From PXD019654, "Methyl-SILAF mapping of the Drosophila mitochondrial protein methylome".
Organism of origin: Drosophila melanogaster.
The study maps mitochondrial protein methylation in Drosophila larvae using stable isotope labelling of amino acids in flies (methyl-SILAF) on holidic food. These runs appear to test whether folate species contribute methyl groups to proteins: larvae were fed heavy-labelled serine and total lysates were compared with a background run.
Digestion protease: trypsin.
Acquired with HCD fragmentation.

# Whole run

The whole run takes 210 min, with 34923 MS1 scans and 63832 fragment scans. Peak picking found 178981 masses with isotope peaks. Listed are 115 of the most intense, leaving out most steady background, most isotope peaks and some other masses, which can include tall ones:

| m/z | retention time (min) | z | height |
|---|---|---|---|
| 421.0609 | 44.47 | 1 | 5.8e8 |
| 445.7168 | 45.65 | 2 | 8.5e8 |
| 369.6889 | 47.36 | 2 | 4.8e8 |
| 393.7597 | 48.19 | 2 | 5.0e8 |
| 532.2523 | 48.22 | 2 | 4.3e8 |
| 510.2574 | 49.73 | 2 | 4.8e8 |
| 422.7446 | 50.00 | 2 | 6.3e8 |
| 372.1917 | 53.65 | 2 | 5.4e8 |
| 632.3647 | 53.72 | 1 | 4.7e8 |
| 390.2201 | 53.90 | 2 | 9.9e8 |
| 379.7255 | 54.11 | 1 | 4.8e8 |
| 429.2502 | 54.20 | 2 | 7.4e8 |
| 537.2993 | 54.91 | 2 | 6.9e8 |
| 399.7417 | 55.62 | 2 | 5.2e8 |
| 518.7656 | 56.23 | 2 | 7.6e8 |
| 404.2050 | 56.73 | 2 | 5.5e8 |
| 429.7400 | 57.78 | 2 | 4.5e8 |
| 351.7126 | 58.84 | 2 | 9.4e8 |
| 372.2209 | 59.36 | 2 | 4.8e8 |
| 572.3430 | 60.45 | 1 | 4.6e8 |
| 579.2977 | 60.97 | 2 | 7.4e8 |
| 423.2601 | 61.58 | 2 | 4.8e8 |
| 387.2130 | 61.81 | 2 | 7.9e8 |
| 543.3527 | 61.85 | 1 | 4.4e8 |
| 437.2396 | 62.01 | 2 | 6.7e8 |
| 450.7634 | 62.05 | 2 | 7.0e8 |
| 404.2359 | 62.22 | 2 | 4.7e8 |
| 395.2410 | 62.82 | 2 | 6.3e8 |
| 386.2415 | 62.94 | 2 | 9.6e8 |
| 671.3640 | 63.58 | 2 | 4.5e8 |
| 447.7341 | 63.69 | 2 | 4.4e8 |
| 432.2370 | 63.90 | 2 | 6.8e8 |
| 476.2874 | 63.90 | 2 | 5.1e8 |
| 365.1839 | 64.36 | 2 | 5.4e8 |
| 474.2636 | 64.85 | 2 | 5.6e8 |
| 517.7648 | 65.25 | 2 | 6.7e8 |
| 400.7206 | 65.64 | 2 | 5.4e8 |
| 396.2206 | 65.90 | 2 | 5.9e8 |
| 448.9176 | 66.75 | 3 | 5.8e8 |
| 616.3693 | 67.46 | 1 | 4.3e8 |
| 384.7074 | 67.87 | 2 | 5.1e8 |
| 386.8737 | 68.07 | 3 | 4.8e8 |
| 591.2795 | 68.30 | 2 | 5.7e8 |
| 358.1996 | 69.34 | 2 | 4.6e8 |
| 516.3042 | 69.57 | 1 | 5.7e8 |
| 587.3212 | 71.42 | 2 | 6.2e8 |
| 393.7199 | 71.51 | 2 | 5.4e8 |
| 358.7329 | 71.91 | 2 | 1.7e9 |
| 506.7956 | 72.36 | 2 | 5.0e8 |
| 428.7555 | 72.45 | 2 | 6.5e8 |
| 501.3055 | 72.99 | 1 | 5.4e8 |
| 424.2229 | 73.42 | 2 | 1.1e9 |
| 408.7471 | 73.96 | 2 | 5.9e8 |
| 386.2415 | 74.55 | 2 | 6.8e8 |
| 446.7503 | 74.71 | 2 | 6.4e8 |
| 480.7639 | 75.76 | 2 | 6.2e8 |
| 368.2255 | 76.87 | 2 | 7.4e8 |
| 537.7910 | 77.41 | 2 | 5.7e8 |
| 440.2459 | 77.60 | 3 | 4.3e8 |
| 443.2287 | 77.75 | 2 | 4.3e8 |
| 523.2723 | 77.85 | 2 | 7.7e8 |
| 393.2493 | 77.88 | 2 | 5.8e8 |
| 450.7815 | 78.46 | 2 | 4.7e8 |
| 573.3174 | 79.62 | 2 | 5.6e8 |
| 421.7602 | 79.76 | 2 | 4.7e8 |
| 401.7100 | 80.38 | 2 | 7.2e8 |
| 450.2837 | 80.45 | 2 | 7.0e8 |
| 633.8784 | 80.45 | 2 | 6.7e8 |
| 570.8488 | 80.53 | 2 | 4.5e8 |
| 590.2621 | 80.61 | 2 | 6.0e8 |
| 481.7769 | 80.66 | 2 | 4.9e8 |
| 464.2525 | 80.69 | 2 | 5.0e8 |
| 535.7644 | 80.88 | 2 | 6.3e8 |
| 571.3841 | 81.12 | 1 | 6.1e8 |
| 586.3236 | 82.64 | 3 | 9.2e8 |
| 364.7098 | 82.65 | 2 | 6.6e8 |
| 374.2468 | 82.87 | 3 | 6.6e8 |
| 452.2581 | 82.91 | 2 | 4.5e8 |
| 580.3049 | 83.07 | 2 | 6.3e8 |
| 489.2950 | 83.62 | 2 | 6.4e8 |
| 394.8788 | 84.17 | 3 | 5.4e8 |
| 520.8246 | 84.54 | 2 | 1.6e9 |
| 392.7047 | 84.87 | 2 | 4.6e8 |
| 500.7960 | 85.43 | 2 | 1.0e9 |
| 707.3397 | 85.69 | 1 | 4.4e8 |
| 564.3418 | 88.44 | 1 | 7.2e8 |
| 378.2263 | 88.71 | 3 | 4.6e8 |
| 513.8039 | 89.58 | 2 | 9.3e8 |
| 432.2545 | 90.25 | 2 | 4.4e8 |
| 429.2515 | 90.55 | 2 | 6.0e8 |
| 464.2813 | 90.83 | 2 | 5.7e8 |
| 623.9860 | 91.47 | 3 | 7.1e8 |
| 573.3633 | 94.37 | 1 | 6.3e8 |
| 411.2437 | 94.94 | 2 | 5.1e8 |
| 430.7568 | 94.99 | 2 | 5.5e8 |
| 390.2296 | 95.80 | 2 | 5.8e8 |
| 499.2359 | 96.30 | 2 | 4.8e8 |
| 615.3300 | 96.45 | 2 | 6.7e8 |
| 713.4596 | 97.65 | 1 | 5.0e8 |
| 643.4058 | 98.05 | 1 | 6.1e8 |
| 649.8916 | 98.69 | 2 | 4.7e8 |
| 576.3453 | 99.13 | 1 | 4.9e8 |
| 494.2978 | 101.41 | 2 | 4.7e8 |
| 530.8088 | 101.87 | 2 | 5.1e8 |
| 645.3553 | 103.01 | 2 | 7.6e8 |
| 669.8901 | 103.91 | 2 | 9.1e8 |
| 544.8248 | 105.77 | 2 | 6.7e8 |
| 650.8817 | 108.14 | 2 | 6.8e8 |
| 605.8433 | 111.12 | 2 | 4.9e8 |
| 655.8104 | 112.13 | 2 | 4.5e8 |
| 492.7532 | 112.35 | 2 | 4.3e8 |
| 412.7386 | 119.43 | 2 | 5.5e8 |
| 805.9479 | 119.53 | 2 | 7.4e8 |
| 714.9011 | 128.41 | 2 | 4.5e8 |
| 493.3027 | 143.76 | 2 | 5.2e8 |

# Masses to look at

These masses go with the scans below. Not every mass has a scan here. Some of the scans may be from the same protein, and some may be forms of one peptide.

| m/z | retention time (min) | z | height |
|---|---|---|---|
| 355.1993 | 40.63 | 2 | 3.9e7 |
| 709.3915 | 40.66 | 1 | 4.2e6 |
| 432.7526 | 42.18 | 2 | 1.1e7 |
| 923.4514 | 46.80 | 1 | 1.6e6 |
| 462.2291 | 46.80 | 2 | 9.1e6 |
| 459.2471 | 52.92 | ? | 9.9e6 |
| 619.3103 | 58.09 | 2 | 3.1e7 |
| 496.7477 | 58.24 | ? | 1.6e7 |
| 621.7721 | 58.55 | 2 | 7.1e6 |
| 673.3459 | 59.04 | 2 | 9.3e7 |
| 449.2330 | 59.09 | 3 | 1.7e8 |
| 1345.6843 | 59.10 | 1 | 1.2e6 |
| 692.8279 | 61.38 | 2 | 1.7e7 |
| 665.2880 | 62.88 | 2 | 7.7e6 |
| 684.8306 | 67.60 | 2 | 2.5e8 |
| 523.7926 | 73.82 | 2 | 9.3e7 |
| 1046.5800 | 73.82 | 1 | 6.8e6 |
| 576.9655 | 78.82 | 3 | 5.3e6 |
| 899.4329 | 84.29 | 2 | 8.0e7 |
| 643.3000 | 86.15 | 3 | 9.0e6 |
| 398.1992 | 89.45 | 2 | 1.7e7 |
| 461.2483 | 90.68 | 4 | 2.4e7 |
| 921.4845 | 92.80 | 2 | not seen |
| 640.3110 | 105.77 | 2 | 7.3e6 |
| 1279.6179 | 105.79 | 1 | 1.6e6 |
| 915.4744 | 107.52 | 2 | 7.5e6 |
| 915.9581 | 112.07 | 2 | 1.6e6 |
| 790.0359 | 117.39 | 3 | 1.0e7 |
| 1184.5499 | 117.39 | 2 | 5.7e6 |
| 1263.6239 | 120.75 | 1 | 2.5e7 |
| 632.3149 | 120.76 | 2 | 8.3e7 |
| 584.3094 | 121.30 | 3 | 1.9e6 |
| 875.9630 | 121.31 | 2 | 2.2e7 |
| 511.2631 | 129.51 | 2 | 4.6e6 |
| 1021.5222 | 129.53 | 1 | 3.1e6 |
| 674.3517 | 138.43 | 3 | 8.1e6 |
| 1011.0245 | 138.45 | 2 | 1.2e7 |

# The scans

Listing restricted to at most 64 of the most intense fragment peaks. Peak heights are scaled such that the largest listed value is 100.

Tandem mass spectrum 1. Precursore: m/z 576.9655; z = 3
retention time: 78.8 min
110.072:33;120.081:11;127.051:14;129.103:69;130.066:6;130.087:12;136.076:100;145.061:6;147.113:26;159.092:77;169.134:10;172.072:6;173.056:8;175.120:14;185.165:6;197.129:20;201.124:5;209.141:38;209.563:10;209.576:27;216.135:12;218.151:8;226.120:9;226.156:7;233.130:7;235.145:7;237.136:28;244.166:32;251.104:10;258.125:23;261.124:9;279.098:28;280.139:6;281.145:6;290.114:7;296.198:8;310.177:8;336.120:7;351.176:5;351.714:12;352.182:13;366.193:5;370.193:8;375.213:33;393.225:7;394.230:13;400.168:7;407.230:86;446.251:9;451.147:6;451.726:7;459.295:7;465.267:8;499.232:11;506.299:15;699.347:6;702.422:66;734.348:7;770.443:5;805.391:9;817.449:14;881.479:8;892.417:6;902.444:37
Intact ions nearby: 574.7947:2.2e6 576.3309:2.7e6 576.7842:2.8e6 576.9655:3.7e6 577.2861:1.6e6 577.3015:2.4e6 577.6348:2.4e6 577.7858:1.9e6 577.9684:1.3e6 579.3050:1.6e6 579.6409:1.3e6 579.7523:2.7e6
Possible sequences:
- HVFDISKPAC(cam)DGLAAK (0.99)
Source protein: 3-hydroxyisobutyrate dehydrogenase, mitochondrial (Hibadh, Q9V8M5)
Assignments: immonium H at 110.072, immonium F at 120.081, y1-18 at 129.103, y1-17 at 130.087, y1 at 147.113, y2-17 at 201.124, a2 at 209.141, y2 at 218.151, b2 at 237.136, b3-18 at 366.193, y9^2 at 451.726, y5 at 459.295, b4 at 499.232, b6 at 699.347, y7 at 734.348, y8 at 805.391, y9 at 902.444

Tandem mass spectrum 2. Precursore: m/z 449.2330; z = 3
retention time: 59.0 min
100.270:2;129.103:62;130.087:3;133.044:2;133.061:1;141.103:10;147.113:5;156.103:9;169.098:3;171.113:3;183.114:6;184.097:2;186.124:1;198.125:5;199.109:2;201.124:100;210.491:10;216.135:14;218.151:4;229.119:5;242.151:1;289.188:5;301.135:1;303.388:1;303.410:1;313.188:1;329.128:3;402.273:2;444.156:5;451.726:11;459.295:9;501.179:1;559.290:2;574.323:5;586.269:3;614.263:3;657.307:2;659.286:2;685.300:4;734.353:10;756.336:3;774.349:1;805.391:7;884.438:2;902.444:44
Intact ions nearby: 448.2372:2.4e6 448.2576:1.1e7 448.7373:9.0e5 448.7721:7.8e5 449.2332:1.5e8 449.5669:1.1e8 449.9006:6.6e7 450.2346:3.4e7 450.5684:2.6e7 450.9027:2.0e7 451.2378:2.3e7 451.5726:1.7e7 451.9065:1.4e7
Relative to scan 1, this peptide measures about 383.20 Da lighter. Recurring here: scan 1's y1, y2, y5, y7, y8, y9 and y9^2.
Possible sequences:
- DISKPAC(cam)DGLAAK (0.99)
Source protein: 3-hydroxyisobutyrate dehydrogenase, mitochondrial (Hibadh, Q9V8M5)
Assignments: y1-18 at 129.103, y1-17 at 130.087, immonium C(cam) at 133.044, PA-28 internal at 141.103, y1 at 147.113, PA internal at 169.098, GL internal at 171.113, SK-18 internal at 198.125, a2 at 201.124, SK internal at 216.135, y2 at 218.151, b2 at 229.119, GLA internal at 242.151, y3 at 289.188, SKP internal at 313.188, PAC(cam) internal at 329.128, y4 at 402.273, PAC(cam)D internal at 444.156, y9^2 at 451.726, y5 at 459.295, PAC(cam)DG internal at 501.179, y11^2 at 559.290, y6 at 574.323, PAC(cam)DGL internal at 614.263, y7 at 734.353, y8 at 805.391, y9-18 at 884.438, y9 at 902.444

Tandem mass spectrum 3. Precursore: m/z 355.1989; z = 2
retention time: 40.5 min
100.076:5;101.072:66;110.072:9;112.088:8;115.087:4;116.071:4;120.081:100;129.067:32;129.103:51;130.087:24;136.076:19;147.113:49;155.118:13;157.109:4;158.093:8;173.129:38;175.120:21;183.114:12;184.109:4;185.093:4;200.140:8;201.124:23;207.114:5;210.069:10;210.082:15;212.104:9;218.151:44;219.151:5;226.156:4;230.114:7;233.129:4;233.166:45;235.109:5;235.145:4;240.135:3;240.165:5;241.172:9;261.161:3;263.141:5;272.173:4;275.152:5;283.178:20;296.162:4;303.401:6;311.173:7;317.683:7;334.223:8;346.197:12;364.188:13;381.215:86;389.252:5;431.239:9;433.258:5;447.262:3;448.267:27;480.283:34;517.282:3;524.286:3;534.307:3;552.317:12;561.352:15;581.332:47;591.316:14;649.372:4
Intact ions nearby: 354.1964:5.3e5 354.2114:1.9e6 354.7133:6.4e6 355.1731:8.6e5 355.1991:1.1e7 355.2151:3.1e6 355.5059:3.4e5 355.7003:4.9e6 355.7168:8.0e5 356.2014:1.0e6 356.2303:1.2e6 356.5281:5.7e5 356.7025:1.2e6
Possible sequences:
- GATVYAK (0.99)
Source protein: 3-hydroxyisobutyrate dehydrogenase, mitochondrial (Hibadh, Q9V8M5)
Assignments: a2 at 101.072, b2 at 129.067, y1-18 at 129.103, y1-17 at 130.087, immonium Y at 136.076, y1 at 147.113, y2-18 at 200.140, y2-17 at 201.124, YA-28 internal at 207.114, b3-18 at 212.104, y2 at 218.151, b3 at 230.114, YA internal at 235.109, VY-28 internal at 235.145, VY internal at 263.141, b4-18 at 311.173, y6-18^2 at 317.683, parent-18^2 at 346.197, y3-17 at 364.188, y3 at 381.215, y4 at 480.283, y5 at 581.332

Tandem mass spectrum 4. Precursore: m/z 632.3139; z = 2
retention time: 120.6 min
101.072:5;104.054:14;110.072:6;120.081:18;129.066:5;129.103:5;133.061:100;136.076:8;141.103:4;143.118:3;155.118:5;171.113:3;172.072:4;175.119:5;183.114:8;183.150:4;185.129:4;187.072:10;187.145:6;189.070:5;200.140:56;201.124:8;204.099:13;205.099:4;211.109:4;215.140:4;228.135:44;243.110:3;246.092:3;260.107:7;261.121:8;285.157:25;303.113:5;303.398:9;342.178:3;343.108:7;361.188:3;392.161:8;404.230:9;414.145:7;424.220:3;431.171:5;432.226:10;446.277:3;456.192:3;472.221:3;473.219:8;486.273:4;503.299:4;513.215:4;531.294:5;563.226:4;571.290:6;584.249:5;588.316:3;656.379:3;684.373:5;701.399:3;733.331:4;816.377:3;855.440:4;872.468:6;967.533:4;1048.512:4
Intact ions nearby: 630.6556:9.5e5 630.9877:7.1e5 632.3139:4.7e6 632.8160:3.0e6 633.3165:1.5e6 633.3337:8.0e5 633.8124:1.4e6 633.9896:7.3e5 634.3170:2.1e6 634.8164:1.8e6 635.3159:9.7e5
Possible sequences:
- NIGFVGLGNMGAN (0.99)
Source protein: 3-hydroxyisobutyrate dehydrogenase, mitochondrial (Hibadh, Q9V8M5)
Assignments: GA-28 internal at 101.072, immonium M at 104.054, immonium F at 120.081, GA internal at 129.066, y1 at 133.061, IG-28 internal at 143.118, IG internal at 171.113, GN internal at 172.072, y2-17 at 187.072, MG internal at 189.070, a2 at 200.140, y2 at 204.099, GF internal at 205.099, b2-17 at 211.109, b2 at 228.135, y3-18 at 243.110, NM internal at 246.092, MGA internal at 260.107, y3 at 261.121, b3 at 285.157, GNM internal at 303.113, GLGN internal at 342.178, GFVG internal at 361.188, y4 at 392.161, a4 at 404.230, b4 at 432.226, a5 at 503.299, b5 at 531.294, y6 at 563.226, b6-17 at 571.290, b6 at 588.316, b7-17 at 684.373, b7 at 701.399, y8 at 733.331, b9-17 at 855.440, b9 at 872.468

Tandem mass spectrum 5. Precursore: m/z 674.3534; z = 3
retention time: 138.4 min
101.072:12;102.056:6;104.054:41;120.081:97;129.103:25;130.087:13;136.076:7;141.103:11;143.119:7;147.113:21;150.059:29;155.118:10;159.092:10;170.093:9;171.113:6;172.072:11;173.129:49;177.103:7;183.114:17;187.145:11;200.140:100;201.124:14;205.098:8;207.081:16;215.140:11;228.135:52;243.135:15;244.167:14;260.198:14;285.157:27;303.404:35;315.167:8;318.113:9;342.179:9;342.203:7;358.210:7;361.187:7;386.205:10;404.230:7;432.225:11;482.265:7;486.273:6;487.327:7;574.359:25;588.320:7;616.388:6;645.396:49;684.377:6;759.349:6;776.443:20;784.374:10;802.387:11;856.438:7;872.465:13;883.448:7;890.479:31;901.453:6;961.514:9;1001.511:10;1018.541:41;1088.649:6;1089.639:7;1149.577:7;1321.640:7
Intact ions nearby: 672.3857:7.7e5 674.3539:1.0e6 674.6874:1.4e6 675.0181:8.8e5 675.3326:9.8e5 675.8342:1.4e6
Compared with scan 4, this peptide measures about 757.43 Da heavier. Shared peaks include scan 4's b2, b3, b4, b6 and b9. Shifted by that mass: scan 4's y1 to 890.479 (y8 here), y2 to 961.514 (y9 here), y3 to 1018.541 (y10 here), y4 to 1149.577 (y11 here).
Possible sequences:
- NIGFVGLGNMGANMASNLIK (0.99)
Source protein: 3-hydroxyisobutyrate dehydrogenase, mitochondrial (Hibadh, Q9V8M5)
Assignments: immonium M at 104.054, immonium F at 120.081, y1-18 at 129.103, y1-17 at 130.087, IG-28 internal at 143.119, y1 at 147.113, IG internal at 171.113, GN internal at 172.072, GF-28 internal at 177.103, y3^2 at 187.145, a2 at 200.140, GF internal at 205.098, b2 at 228.135, y4^2 at 244.167, y2 at 260.198, b3 at 285.157, SNL internal at 315.167, GLGN internal at 342.179, GFVG internal at 361.187, ASNL internal at 386.205, a4 at 404.230, b4 at 432.225, y4 at 487.327, y5 at 574.359, b6 at 588.320, y6 at 645.396, b7-17 at 684.377, y7 at 776.443, b9 at 872.465, y8 at 890.479, y9 at 961.514, y10-17 at 1001.511, y10 at 1018.541, y11 at 1149.577

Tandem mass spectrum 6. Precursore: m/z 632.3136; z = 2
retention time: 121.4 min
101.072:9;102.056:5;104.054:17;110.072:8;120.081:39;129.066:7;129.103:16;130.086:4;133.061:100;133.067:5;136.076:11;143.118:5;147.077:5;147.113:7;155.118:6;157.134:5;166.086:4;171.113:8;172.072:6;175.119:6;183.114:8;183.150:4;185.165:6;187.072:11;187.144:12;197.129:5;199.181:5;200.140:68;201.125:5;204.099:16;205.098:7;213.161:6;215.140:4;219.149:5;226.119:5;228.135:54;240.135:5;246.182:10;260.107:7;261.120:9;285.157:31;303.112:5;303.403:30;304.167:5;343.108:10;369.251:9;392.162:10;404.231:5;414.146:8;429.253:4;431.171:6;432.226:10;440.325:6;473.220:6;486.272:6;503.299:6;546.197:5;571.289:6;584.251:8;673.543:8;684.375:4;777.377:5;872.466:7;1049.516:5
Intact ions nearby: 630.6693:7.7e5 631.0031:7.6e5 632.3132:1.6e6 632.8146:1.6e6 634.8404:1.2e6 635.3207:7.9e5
Same precursor as scan 4. The peaks in common include that scan's b2, b3, b4, b9, y1, y2, y3 and y4.
Possible sequences:
- NIGFVGLGNMGAN (0.99)
Source protein: 3-hydroxyisobutyrate dehydrogenase, mitochondrial (Hibadh, Q9V8M5)
Assignments: GA-28 internal at 101.072, immonium M at 104.054, immonium F at 120.081, GA internal at 129.066, y1 at 133.061, IG-28 internal at 143.118, IG internal at 171.113, GN internal at 172.072, y2-17 at 187.072, a2 at 200.140, y2 at 204.099, GF internal at 205.098, b2 at 228.135, MGA internal at 260.107, y3 at 261.120, b3 at 285.157, GNM internal at 303.112, GFV internal at 304.167, y4 at 392.162, a4 at 404.231, b4 at 432.226, y6-17 at 546.197, b6-17 at 571.289, b7-17 at 684.375, b9 at 872.466

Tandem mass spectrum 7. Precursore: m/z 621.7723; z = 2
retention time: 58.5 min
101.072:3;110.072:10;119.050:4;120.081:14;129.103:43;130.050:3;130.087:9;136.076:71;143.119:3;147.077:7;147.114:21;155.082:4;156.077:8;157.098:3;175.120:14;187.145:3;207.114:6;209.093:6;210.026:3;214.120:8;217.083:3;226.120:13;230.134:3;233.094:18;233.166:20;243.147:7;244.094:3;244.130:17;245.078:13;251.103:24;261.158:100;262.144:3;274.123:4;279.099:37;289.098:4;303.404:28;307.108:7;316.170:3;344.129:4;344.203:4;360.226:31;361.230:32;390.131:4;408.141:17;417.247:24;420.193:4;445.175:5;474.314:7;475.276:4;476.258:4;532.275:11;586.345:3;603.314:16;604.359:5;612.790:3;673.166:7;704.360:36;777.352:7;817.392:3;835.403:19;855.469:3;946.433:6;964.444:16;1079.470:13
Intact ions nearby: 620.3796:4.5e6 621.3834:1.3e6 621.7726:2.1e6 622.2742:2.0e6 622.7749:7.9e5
Possible sequences:
- YDEMTADGVNK (0.99)
Source protein: 3-hydroxyisobutyrate dehydrogenase, mitochondrial (Hibadh, Q9V8M5)
Assignments: y1-18 at 129.103, y1-17 at 130.087, immonium Y at 136.076, y1 at 147.114, GV internal at 157.098, VN internal at 214.120, DE-28 internal at 217.083, y2-18 at 243.147, ADG internal at 244.094, y2-17 at 244.130, DE internal at 245.078, a2 at 251.103, y2 at 261.158, b2 at 279.099, y3 at 360.226, b3-18 at 390.131, b3 at 408.141, y4 at 417.247, y5 at 532.275, y6 at 603.314, y7 at 704.360, y8-18 at 817.392, y8 at 835.403, y9-18 at 946.433, y9 at 964.444, y10 at 1079.470

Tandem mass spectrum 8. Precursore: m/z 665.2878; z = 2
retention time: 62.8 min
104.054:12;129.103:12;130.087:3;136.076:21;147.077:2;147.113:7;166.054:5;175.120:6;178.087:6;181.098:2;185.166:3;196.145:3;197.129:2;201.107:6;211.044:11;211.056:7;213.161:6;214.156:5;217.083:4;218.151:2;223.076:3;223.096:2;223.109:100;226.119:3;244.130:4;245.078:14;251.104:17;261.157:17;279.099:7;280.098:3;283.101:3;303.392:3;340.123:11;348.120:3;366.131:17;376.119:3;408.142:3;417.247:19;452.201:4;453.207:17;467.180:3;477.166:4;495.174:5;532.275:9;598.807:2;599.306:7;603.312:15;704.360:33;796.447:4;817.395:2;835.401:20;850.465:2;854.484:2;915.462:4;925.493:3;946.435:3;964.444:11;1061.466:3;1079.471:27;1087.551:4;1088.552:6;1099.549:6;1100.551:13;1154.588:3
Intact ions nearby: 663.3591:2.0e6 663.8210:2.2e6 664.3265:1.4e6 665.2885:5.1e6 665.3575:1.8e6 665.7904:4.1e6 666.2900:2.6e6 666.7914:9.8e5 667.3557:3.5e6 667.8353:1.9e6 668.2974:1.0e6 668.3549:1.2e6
Against scan 7, this peptide measures about 87.03 Da heavier. Recurring here: that scan's y2, y4, y5, y6, y7, y8, y9 and y10. Shifted by that mass: that scan's b2 to 366.131 (b3 here), b3 to 495.174 (b4 here).
Possible sequences:
- SYDEMTADGVNK (0.99)
Source protein: 3-hydroxyisobutyrate dehydrogenase, mitochondrial (Hibadh, Q9V8M5)
Assignments: immonium M at 104.054, y1-18 at 129.103, y1-17 at 130.087, immonium Y at 136.076, y1 at 147.113, DE-28 internal at 217.083, a2 at 223.109, y2-17 at 244.130, DE internal at 245.078, b2 at 251.104, y2 at 261.157, YD internal at 279.099, b3-18 at 348.120, b3 at 366.131, DEM internal at 376.119, YDE internal at 408.142, y4 at 417.247, a4 at 467.180, b4-18 at 477.166, b4 at 495.174, y5 at 532.275, y6 at 603.312, y7 at 704.360, y8-18 at 817.395, y8 at 835.401, y9-18 at 946.435, y9 at 964.444, y10-18 at 1061.466, y10 at 1079.471

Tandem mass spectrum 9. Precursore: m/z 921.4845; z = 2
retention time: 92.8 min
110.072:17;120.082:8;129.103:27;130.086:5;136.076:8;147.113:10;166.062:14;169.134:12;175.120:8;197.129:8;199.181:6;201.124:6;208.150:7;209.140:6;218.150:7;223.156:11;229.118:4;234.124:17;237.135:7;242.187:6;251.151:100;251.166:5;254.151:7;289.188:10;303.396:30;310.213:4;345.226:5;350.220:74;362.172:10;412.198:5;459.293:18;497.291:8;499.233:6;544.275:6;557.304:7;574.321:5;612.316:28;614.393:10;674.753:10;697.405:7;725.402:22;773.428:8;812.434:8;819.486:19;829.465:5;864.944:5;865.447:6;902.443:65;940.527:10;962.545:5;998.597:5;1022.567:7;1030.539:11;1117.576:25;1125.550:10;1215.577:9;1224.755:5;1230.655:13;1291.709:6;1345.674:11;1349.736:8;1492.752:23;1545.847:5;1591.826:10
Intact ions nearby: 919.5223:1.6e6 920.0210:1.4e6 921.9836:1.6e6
Against scan 1, this peptide measures about 113.08 Da heavier. Shared peaks include scan 1's y1, y2, y5 and y9. Moved by the same mass: that scan's b2 to 350.220 (b3 here), b4 to 612.316 (b5 here), b6 to 812.434 (b7 here).
Possible sequences:
- LHVFDISKPAC(cam)DGLAAK (0.99)
Source protein: 3-hydroxyisobutyrate dehydrogenase, mitochondrial (Hibadh, Q9V8M5)
Assignments: immonium H at 110.072, immonium F at 120.082, y1-18 at 129.103, y1-17 at 130.086, y1 at 147.113, y2-17 at 201.124, HV-28 internal at 209.140, y2 at 218.150, a2 at 223.156, DI internal at 229.118, HV internal at 237.135, b2 at 251.151, y3 at 289.188, b3 at 350.220, VFD internal at 362.172, y5 at 459.293, b4 at 497.291, HVFD internal at 499.233, y6 at 574.321, b5 at 612.316, a6 at 697.405, b6 at 725.402, b7 at 812.434, y16^2 at 864.944, y16^2 isotope at 865.447, y9 at 902.443, b8 at 940.527, y10 at 1030.539, y11 at 1117.576, y12 at 1230.655, y13 at 1345.674, y14 at 1492.752, y15 at 1591.826

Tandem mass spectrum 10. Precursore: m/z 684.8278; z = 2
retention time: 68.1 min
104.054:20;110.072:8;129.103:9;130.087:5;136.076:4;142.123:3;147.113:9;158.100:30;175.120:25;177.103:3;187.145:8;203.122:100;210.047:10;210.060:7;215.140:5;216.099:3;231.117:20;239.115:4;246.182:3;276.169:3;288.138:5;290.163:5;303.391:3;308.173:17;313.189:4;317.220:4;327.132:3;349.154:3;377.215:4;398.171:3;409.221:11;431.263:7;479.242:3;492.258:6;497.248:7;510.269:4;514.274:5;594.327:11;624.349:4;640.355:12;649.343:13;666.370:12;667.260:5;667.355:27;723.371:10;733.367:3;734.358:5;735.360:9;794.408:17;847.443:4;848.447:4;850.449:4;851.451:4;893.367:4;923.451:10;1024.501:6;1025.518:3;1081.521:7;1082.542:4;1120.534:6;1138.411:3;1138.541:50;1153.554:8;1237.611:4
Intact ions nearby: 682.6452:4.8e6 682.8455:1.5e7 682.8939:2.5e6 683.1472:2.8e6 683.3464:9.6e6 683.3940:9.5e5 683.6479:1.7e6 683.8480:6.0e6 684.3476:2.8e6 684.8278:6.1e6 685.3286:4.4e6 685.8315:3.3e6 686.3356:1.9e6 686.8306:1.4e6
Possible sequences:
- MVGGTEAEYNAVK (0.99)
Source protein: 3-hydroxyisobutyrate dehydrogenase, mitochondrial (Hibadh, Q9V8M5)
Assignments: immonium M at 104.054, y1-18 at 129.103, y1-17 at 130.087, immonium Y at 136.076, y1 at 147.113, a2 at 203.122, GGT internal at 216.099, b2 at 231.117, y2 at 246.182, b3 at 288.138, y3 at 317.220, YNA internal at 349.154, y4 at 431.263, y5 at 594.327, y6 at 723.371, y7 at 794.408, y8 at 923.451, y9 at 1024.501, y10 at 1081.521, y11-18 at 1120.534, y11 at 1138.541, y12 at 1237.611

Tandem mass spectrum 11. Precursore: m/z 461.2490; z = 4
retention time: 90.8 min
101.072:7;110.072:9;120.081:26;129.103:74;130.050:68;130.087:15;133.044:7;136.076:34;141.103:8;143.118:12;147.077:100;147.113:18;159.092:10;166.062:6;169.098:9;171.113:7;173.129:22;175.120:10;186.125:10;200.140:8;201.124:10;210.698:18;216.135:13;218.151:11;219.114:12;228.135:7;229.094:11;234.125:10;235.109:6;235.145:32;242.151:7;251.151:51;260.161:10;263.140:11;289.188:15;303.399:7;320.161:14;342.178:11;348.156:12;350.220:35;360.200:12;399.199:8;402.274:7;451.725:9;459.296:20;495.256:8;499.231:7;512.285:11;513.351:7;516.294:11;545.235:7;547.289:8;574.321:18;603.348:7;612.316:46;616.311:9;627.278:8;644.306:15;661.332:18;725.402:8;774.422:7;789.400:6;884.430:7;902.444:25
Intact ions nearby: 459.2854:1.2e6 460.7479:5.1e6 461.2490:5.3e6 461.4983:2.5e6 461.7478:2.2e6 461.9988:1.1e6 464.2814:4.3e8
Same neutral mass as scan 9, at another charge, but 2 min earlier. The peaks in common include scan 9's b5, b6, y1, y2, y3, y5, y6 and y9.
Possible sequences:
- LHVFDISKPAC(cam)DGLAAK (0.99)
Source protein: 3-hydroxyisobutyrate dehydrogenase, mitochondrial (Hibadh, Q9V8M5)
Assignments: immonium H at 110.072, immonium F at 120.081, y1-18 at 129.103, y1-17 at 130.087, immonium C(cam) at 133.044, y1 at 147.113, y2-18 at 200.140, y2-17 at 201.124, y2 at 218.151, GLA internal at 242.151, b2 at 251.151, y3 at 289.188, b3 at 350.220, y4 at 402.274, y9^2 at 451.725, y5 at 459.296, HVFD internal at 499.231, y6 at 574.321, b5 at 612.316, b6 at 725.402, y9-18 at 884.430, y9 at 902.444

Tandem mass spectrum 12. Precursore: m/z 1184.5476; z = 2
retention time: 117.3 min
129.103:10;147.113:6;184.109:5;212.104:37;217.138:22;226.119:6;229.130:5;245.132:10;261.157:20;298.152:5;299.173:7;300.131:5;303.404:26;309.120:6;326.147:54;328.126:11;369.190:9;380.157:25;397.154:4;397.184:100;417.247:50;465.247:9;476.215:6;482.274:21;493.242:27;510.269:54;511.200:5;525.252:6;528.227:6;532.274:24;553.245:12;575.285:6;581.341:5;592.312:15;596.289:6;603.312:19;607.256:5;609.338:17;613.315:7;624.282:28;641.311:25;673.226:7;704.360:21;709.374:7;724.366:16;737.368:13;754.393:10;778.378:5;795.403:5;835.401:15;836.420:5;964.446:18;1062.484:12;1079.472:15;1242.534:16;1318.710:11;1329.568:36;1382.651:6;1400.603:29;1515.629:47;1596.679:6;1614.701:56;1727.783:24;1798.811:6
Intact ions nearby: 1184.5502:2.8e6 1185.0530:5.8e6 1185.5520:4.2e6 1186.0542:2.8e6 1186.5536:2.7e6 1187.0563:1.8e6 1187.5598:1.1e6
Relative to scan 8, the neutral mass is about 1038.52 Da heavier. Recurring here: that scan's y2, y4, y5, y6, y7, y8, y9 and y10.
Possible sequences:
- MLPNNAIVDASYDEMTADGVNK (0.99)
Source protein: 3-hydroxyisobutyrate dehydrogenase, mitochondrial (Hibadh, Q9V8M5)
Assignments: y1-18 at 129.103, y1 at 147.113, PN-28 internal at 184.109, PN internal at 212.104, a2 at 217.138, b2 at 245.132, y2 at 261.157, NAI internal at 299.173, NNA internal at 300.131, PNN internal at 326.147, PNNA internal at 397.184, y4 at 417.247, PNNAI internal at 510.269, y5 at 532.274, b5-17 at 553.245, y6 at 603.312, PNNAIV internal at 609.338, a6 at 613.315, b6-17 at 624.282, b6 at 641.311, y7 at 704.360, b7-17 at 737.368, b7 at 754.393, y8 at 835.401, y9 at 964.446, y20^2 at 1062.484, y10 at 1079.472, y11 at 1242.534, y12 at 1329.568, y13 at 1400.603, y14 at 1515.629, y15-18 at 1596.679, y15 at 1614.701, y16 at 1727.783, y17 at 1798.811

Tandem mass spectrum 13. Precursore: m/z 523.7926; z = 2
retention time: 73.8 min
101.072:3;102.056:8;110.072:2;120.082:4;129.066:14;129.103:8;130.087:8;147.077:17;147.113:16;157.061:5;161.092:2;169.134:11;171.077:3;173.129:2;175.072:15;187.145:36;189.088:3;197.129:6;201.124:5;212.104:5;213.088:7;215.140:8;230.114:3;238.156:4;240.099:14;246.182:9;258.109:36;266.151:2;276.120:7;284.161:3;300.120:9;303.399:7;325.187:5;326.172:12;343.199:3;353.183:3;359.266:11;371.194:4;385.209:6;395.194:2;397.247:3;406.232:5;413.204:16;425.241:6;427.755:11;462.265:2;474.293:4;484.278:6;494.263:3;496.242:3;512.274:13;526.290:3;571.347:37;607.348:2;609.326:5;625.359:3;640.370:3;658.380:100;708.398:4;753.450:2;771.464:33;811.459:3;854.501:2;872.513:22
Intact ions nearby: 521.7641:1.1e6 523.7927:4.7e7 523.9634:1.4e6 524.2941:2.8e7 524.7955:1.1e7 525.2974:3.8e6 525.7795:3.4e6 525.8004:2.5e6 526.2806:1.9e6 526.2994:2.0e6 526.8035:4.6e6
Possible sequences:
- SSTISPDLVK (0.99)
Source protein: 3-hydroxyisobutyrate dehydrogenase, mitochondrial (Hibadh, Q9V8M5)
Assignments: y1-18 at 129.103, y1-17 at 130.087, a2 at 147.077, y1 at 147.113, b2-18 at 157.061, ST-28 internal at 161.092, ST-18 internal at 171.077, IS-28 internal at 173.129, b2 at 175.072, TI-28 internal at 187.145, ST internal at 189.088, TI-18 internal at 197.129, IS internal at 201.124, PD internal at 213.088, TI internal at 215.140, y2 at 246.182, b3-18 at 258.109, b3 at 276.120, SPD internal at 300.120, PDL internal at 326.172, y3 at 359.266, b4-18 at 371.194, ISPD internal at 413.204, PDLV internal at 425.241, y8-18^2 at 427.755, y4 at 474.293, y5 at 571.347, y6-18 at 640.370, y6 at 658.380, y7-18 at 753.450, y7 at 771.464, y8-18 at 854.501, y8 at 872.513

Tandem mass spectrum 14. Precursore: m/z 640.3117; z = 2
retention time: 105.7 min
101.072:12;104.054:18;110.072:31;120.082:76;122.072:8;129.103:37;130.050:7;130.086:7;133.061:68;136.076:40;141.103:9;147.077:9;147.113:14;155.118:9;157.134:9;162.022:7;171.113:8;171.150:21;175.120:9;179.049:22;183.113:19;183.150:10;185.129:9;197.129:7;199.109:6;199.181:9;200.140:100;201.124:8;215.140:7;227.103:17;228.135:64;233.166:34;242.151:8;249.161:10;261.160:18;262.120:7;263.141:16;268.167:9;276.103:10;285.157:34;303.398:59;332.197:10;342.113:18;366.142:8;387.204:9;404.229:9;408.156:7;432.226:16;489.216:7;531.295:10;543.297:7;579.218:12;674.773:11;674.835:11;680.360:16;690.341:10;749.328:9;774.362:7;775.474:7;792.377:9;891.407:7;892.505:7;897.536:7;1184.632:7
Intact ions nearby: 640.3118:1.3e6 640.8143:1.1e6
Against scan 4, this peptide measures about 16.00 Da heavier. The peaks in common include scan 4's b2, b3, b4, b5 and y1. Moved by the same mass: scan 4's y4 to 408.156, y6 to 579.218, y8 to 749.328.
Possible sequences:
- NIGFVGLGNM(ox)GAN (0.99)
Source protein: 3-hydroxyisobutyrate dehydrogenase, mitochondrial (Hibadh, Q9V8M5)
Assignments: immonium M at 104.054, immonium F at 120.082, y1 at 133.061, a2 at 200.140, b2 at 228.135, M(ox)GA internal at 276.103, b3 at 285.157, a4 at 404.229, y4 at 408.156, b4 at 432.226, b5 at 531.295, y6 at 579.218, y8 at 749.328

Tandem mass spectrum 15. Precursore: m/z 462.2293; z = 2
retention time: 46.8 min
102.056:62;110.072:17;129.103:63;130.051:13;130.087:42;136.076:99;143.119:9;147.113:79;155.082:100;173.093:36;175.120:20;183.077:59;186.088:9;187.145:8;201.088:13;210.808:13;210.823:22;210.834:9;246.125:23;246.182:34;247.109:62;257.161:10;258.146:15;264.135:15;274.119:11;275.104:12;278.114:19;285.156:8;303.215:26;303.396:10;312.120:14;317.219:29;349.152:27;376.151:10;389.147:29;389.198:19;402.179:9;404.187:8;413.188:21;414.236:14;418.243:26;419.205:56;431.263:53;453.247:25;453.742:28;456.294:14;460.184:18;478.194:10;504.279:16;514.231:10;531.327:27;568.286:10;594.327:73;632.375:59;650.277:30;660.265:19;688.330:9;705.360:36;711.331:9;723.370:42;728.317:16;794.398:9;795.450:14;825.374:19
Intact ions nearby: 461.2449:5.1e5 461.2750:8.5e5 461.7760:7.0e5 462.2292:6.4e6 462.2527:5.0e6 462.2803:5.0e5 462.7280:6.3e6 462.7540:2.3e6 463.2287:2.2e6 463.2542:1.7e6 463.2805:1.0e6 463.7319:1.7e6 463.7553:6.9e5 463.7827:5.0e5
Compared with scan 10, this peptide measures about 445.20 Da lighter. The peaks in common include scan 10's y1, y2, y3, y4, y5 and y6.
Possible sequences:
- EAEYNAVK (0.99)
Source protein: 3-hydroxyisobutyrate dehydrogenase, mitochondrial (Hibadh, Q9V8M5)
Assignments: a1 at 102.056, y1-18 at 129.103, y1-17 at 130.087, immonium Y at 136.076, y1 at 147.113, a2 at 173.093, b2-18 at 183.077, NA internal at 186.088, b2 at 201.088, y2 at 246.182, YN internal at 278.114, NAV internal at 285.156, b3-18 at 312.120, y3 at 317.219, YNA internal at 349.152, y7-17^2 at 389.198, y4-17 at 414.236, y4 at 431.263, AEYN internal at 478.194, y5 at 594.327, b6-18 at 660.265, y6-18 at 705.360, y6 at 723.370

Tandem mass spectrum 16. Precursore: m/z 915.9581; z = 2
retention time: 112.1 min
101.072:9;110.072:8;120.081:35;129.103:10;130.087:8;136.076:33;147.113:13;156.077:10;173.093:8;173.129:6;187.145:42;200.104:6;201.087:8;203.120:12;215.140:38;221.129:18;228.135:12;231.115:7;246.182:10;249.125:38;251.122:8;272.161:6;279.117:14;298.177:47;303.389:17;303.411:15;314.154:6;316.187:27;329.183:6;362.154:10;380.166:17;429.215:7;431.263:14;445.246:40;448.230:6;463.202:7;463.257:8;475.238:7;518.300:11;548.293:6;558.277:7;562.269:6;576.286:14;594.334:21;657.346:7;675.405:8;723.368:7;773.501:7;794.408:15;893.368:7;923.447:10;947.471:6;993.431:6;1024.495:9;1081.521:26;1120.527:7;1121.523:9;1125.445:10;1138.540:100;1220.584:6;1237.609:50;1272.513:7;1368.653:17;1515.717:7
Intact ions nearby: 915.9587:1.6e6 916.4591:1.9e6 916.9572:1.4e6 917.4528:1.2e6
Relative to scan 10, this peptide measures about 462.26 Da heavier. Recurring here: that scan's y4, y6, y7, y8, y9, y10, y11 and y12.
Possible sequences:
- TLTFMVGGTEAEYNAVK (0.99)
Source protein: 3-hydroxyisobutyrate dehydrogenase, mitochondrial (Hibadh, Q9V8M5)
Assignments: immonium F at 120.081, y1-18 at 129.103, y1-17 at 130.087, immonium Y at 136.076, y1 at 147.113, EA-28 internal at 173.093, a2 at 187.145, EA internal at 201.087, MV-28 internal at 203.120, b2 at 215.140, TF-28 internal at 221.129, MV internal at 231.115, y2 at 246.182, TF internal at 249.125, FM-28 internal at 251.122, FM internal at 279.117, b3-18 at 298.177, b3 at 316.187, TFM-18 internal at 362.154, TFM internal at 380.166, y4 at 431.263, b4-18 at 445.246, b4 at 463.257, b5-18 at 576.286, y6 at 723.368, y7 at 794.408, y8 at 923.447, y9 at 1024.495, y10 at 1081.521, y11-18 at 1120.527, y11-17 at 1121.523, y11 at 1138.540, y12-17 at 1220.584, y12 at 1237.609, y13 at 1368.653, y14 at 1515.717

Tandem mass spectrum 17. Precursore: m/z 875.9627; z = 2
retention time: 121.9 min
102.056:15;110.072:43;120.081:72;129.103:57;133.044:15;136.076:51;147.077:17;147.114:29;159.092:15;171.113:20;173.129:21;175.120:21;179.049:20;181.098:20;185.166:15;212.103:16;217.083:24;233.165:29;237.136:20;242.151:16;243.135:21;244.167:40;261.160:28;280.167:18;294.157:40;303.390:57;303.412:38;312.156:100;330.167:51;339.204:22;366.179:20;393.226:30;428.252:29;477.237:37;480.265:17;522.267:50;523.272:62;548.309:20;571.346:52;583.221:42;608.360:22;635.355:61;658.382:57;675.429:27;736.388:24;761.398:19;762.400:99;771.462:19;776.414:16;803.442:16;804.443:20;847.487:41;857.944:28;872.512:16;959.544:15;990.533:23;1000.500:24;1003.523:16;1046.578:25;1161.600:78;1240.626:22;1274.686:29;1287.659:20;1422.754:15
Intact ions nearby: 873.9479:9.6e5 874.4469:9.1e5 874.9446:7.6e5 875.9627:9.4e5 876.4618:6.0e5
Relative to scan 13, the neutral mass is about 704.34 Da heavier. Shared peaks include that scan's y1, y5, y6, y7 and y8.
Possible sequences:
- DTIFIDSSTISPDLVK (0.99)
Source protein: 3-hydroxyisobutyrate dehydrogenase, mitochondrial (Hibadh, Q9V8M5)
Assignments: immonium F at 120.081, y1-18 at 129.103, y1 at 147.114, b2 at 217.083, b3-18 at 312.156, b3 at 330.167, b4 at 477.237, y5 at 571.346, y6 at 658.382, y7 at 771.462, y8 at 872.512, y9 at 959.544, y10 at 1046.578, y11 at 1161.600, y12 at 1274.686

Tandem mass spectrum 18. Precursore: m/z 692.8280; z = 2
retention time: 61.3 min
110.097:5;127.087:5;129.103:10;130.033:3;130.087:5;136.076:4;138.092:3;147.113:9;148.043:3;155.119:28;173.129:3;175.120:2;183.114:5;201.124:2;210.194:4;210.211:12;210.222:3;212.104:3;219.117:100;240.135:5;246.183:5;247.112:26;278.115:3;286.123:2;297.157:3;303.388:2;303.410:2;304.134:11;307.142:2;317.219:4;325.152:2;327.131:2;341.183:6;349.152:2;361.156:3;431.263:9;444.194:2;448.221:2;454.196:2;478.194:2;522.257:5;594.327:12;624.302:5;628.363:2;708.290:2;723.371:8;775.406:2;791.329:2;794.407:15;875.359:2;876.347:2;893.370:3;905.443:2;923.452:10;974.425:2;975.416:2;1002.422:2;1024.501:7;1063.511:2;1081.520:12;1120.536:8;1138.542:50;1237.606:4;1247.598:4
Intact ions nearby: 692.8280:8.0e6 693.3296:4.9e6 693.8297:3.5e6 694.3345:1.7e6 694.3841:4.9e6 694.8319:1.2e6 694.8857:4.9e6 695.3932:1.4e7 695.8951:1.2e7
Compared with scan 10, this peptide measures about 16.00 Da heavier. The peaks in common include that scan's y5, y6, y7, y8, y9, y10, y11 and y12. Moved by the same mass: scan 10's b2 to 247.112, b3 to 304.134.
Possible sequences:
- M(ox)VGGTEAEYNAVK (0.99)
Source protein: 3-hydroxyisobutyrate dehydrogenase, mitochondrial (Hibadh, Q9V8M5)
Assignments: y1-18 at 129.103, y1-17 at 130.087, immonium Y at 136.076, y1 at 147.113, b2-64 at 183.114, a2 at 219.117, b3-64 at 240.135, y2 at 246.183, b2 at 247.112, YN internal at 278.115, b3-18 at 286.123, b4-64 at 297.157, b3 at 304.134, y3 at 317.219, YNA internal at 349.152, b4 at 361.156, y4 at 431.263, b5-18 at 444.194, YNAV internal at 448.221, AEYN internal at 478.194, y5 at 594.327, y6 at 723.371, b8 at 791.329, y7 at 794.407, y8-18 at 905.443, y8 at 923.452, y9 at 1024.501, y10-18 at 1063.511, y10 at 1081.520, y11-18 at 1120.536, y11 at 1138.542, y12 at 1237.606

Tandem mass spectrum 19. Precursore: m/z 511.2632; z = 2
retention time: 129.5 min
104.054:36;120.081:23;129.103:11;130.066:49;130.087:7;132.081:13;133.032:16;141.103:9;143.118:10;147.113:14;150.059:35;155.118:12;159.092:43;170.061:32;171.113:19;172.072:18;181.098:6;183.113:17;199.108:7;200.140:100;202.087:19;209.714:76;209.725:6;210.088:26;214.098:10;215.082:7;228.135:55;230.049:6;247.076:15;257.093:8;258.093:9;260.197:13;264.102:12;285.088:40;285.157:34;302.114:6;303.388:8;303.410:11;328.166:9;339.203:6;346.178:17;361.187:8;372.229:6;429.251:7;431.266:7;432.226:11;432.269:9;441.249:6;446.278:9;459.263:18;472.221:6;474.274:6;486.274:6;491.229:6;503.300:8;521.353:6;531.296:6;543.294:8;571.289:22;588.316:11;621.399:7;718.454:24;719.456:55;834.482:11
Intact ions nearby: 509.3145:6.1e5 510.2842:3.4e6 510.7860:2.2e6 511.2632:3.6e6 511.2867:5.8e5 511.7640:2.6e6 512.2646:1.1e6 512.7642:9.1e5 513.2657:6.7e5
Relative to scan 6, this peptide measures about 242.10 Da lighter. Recurring here: scan 6's b2, b3 and b4. Shifted by that mass: that scan's y4 to 150.059 (y1 here).
Possible sequences:
- NIGFVGLGNM (0.99)
Source protein: 3-hydroxyisobutyrate dehydrogenase, mitochondrial (Hibadh, Q9V8M5)
Assignments: immonium M at 104.054, immonium F at 120.081, y1 at 150.059, a2 at 200.140, b2 at 228.135, y2-17 at 247.076, y2 at 264.102, b3 at 285.157, GFVG internal at 361.187, b4 at 432.226, y5 at 491.229, a5 at 503.300, b5 at 531.296, b6-17 at 571.289, b6 at 588.316

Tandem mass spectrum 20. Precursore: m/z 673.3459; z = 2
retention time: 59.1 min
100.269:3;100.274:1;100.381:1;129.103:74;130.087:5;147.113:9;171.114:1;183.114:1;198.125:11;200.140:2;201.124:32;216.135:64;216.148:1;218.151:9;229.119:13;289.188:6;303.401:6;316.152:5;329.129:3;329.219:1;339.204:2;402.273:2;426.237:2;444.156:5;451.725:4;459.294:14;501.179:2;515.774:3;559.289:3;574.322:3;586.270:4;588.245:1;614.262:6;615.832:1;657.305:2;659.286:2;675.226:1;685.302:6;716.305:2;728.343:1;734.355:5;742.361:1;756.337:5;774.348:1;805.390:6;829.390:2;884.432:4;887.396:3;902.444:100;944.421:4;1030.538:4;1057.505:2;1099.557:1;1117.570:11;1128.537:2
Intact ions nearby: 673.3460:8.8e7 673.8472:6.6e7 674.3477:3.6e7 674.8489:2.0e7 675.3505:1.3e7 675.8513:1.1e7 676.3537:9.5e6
The same neutral mass as scan 2, in a different charge state and at about the same time. The peaks in common include that scan's y4, y5, y6, y7, y8, y9, y9^2 and y11^2.
Possible sequences:
- DISKPAC(cam)DGLAAK (0.99)
Source protein: 3-hydroxyisobutyrate dehydrogenase, mitochondrial (Hibadh, Q9V8M5)
Assignments: y1-18 at 129.103, y1-17 at 130.087, y1 at 147.113, GL internal at 171.114, SK-18 internal at 198.125, y2-18 at 200.140, a2 at 201.124, SK internal at 216.135, y2 at 218.151, b2 at 229.119, y3 at 289.188, b3 at 316.152, PAC(cam) internal at 329.129, ISK internal at 329.219, y4 at 402.273, b4-18 at 426.237, PAC(cam)D internal at 444.156, y9^2 at 451.725, y5 at 459.294, PAC(cam)DG internal at 501.179, y10^2 at 515.774, y11^2 at 559.289, y6 at 574.322, PAC(cam)DGL internal at 614.262, y12^2 at 615.832, y7 at 734.355, y8 at 805.390, y9-18 at 884.432, b8 at 887.396, y9 at 902.444, b9 at 944.421, y10 at 1030.538, b10 at 1057.505, y11-18 at 1099.557, y11 at 1117.570, b11 at 1128.537

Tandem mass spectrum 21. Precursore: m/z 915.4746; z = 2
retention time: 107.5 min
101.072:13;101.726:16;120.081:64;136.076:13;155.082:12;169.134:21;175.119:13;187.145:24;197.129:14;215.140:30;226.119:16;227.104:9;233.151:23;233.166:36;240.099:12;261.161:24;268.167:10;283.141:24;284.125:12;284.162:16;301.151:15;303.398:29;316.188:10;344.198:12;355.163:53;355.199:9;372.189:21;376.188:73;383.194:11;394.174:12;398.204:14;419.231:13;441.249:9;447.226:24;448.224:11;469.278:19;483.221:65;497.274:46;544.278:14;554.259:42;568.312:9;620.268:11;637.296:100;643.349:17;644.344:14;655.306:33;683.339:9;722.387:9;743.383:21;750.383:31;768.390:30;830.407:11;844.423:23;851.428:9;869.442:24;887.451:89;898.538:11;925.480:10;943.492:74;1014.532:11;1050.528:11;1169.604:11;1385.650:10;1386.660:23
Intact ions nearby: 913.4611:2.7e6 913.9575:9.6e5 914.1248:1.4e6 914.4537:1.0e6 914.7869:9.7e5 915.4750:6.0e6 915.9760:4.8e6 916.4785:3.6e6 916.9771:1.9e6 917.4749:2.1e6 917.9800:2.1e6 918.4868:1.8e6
Possible sequences:
- FIDAPVSGGVPGAEQATLT (0.90)
Source protein: 3-hydroxyisobutyrate dehydrogenase, mitochondrial (Hibadh, Q9V8M5)
Assignments: immonium Q at 101.072, immonium F at 120.081, y2-18 at 215.140, PGA internal at 226.119, y2 at 233.151, a2 at 233.166, b2 at 261.161, APV internal at 268.167, QAT-18 internal at 283.141, DAP internal at 284.125, PVS internal at 284.162, QAT internal at 301.151, y3-18 at 316.188, PGAE internal at 355.163, APVS internal at 355.199, b3 at 376.188, DAPV internal at 383.194, PVSGG internal at 398.204, a4 at 419.231, b4 at 447.226, PGAEQ internal at 483.221, PVSGGV internal at 497.274, b5 at 544.278, PGAEQA internal at 554.259, b6 at 643.349, b9 at 844.423, y9-18 at 869.442, y9 at 887.451, b10-18 at 925.480, b10 at 943.492

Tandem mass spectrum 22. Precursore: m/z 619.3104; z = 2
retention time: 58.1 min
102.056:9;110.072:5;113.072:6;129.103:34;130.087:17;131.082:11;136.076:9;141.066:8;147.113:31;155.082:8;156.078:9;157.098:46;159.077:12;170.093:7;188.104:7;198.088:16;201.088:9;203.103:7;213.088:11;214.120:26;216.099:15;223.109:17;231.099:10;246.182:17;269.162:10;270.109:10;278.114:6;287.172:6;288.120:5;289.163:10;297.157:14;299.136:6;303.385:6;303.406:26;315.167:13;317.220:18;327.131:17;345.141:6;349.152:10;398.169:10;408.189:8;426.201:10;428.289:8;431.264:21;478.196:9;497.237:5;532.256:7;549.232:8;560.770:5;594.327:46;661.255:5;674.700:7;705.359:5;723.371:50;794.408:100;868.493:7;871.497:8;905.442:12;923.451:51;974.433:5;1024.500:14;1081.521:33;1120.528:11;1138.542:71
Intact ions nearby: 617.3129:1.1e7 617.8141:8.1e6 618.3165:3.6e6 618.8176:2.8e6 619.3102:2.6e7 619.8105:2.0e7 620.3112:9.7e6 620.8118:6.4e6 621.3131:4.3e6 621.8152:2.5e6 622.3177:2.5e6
Relative to scan 10, the neutral mass is about 131.03 Da lighter. Shared peaks include scan 10's y4, y5, y6, y7, y8, y9, y10 and y11. Shifted by that mass: that scan's b3 to 157.098 (b2 here).
Possible sequences:
- VGGTEAEYNAVK (0.99)
Source protein: 3-hydroxyisobutyrate dehydrogenase, mitochondrial (Hibadh, Q9V8M5)
Assignments: immonium E at 102.056, a2 at 129.103, y1-17 at 130.087, GT-28 internal at 131.082, immonium Y at 136.076, GT-18 internal at 141.066, y1 at 147.113, b2 at 157.098, GT internal at 159.077, GGT-18 internal at 198.088, EA internal at 201.088, TE-28 internal at 203.103, TE-18 internal at 213.088, b3 at 214.120, GGT internal at 216.099, TE internal at 231.099, y2 at 246.182, GTE-18 internal at 270.109, YN internal at 278.114, a4 at 287.172, GTE internal at 288.120, b4-18 at 297.157, b4 at 315.167, y3 at 317.220, GGTE internal at 345.141, YNA internal at 349.152, b5-18 at 426.201, y4 at 431.264, AEYN internal at 478.196, b6-18 at 497.237, y10-18^2 at 532.256, y11-18^2 at 560.770, y5 at 594.327, y6-18 at 705.359, y6 at 723.371, y7 at 794.408, y8-18 at 905.442, y8 at 923.451, b10-18 at 974.433, y9 at 1024.500, y10 at 1081.521, y11-18 at 1120.528, y11 at 1138.542

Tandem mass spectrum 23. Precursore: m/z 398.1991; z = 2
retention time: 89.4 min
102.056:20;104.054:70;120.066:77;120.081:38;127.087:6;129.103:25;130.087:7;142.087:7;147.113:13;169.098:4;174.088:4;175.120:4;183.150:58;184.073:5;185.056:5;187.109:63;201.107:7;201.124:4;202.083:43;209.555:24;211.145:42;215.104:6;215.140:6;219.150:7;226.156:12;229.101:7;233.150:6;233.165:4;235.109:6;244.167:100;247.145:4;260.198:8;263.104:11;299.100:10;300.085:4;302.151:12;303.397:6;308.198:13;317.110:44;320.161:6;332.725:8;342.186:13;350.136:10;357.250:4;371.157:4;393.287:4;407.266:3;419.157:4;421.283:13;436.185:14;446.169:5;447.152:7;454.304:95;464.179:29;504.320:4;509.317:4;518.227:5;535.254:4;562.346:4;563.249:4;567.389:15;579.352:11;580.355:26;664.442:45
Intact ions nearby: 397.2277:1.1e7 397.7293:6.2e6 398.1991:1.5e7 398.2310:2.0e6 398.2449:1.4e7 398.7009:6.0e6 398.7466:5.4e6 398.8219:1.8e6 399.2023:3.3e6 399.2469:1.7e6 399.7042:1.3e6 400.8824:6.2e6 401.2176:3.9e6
Possible sequences:
- NSDFVIT (0.98)
Source protein: 3-hydroxyisobutyrate dehydrogenase, mitochondrial (Hibadh, Q9V8M5)
Assignments: y1-18 at 102.056, y1 at 120.066, immonium F at 120.081, a2 at 174.088, b2-18 at 184.073, b2-17 at 185.056, b2 at 202.083, y2-18 at 215.140, y2 at 233.150, b3-18 at 299.100, b3-17 at 300.085, b3 at 317.110, SDF internal at 350.136, a4 at 436.185, b4-18 at 446.169, b4-17 at 447.152, b4 at 464.179, a5 at 535.254, b5 at 563.249

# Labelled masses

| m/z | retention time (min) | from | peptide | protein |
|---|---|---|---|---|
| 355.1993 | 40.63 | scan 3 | GATVYAK | Hibadh |
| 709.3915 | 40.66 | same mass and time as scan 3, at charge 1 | GATVYAK | Hibadh |
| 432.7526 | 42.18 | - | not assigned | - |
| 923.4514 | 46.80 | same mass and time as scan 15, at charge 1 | EAEYNAVK | Hibadh |
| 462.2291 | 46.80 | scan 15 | EAEYNAVK | Hibadh |
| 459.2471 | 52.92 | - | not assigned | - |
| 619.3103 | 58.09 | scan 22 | VGGTEAEYNAVK | Hibadh |
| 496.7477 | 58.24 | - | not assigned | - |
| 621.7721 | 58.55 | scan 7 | YDEMTADGVNK | Hibadh |
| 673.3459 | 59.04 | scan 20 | DISKPAC(cam)DGLAAK | Hibadh |
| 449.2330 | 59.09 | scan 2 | DISKPAC(cam)DGLAAK | Hibadh |
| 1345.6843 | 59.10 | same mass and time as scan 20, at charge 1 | DISKPAC(cam)DGLAAK | Hibadh |
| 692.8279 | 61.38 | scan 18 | M(ox)VGGTEAEYNAVK | Hibadh |
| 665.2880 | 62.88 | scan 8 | SYDEMTADGVNK | Hibadh |
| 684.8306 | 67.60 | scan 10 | MVGGTEAEYNAVK | Hibadh |
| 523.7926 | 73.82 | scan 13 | SSTISPDLVK | Hibadh |
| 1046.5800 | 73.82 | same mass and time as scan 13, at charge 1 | SSTISPDLVK | Hibadh |
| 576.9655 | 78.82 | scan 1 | HVFDISKPAC(cam)DGLAAK | Hibadh |
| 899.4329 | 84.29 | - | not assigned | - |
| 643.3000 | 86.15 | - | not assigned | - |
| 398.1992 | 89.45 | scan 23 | NSDFVIT | Hibadh |
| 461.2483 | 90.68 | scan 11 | LHVFDISKPAC(cam)DGLAAK | Hibadh |
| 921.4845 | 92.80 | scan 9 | LHVFDISKPAC(cam)DGLAAK | Hibadh |
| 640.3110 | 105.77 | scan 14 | NIGFVGLGNM(ox)GAN | Hibadh |
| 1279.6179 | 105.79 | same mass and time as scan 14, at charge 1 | NIGFVGLGNM(ox)GAN | Hibadh |
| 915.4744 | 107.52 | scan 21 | FIDAPVSGGVPGAEQATLT | Hibadh |
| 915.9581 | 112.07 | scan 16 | TLTFMVGGTEAEYNAVK | Hibadh |
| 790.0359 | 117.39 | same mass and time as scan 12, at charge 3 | MLPNNAIVDASYDEMTADGVNK | Hibadh |
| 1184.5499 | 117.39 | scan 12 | MLPNNAIVDASYDEMTADGVNK | Hibadh |
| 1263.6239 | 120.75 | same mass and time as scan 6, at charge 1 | NIGFVGLGNMGAN | Hibadh |
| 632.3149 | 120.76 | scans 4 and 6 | NIGFVGLGNMGAN | Hibadh |
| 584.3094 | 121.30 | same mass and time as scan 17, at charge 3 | DTIFIDSSTISPDLVK | Hibadh |
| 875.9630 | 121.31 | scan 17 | DTIFIDSSTISPDLVK | Hibadh |
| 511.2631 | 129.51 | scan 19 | NIGFVGLGNM | Hibadh |
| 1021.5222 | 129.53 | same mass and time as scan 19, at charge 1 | NIGFVGLGNM | Hibadh |
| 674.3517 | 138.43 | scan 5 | NIGFVGLGNMGANMASNLIK | Hibadh |
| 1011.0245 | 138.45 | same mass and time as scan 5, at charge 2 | NIGFVGLGNMGANMASNLIK | Hibadh |

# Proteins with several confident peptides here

- Scans 1, 2, 3, 4, 5, 6, 7, 8, 9, 10, 11, 12, 13, 14, 15, 16, 17, 18, 19, 20, 21, 22 and 23: 18 peptides of 3-hydroxyisobutyrate dehydrogenase, mitochondrial (Hibadh, Q9V8M5). These scans cover residues 30-49, 54-77, 84-128 and 141-173 of its 324 residues.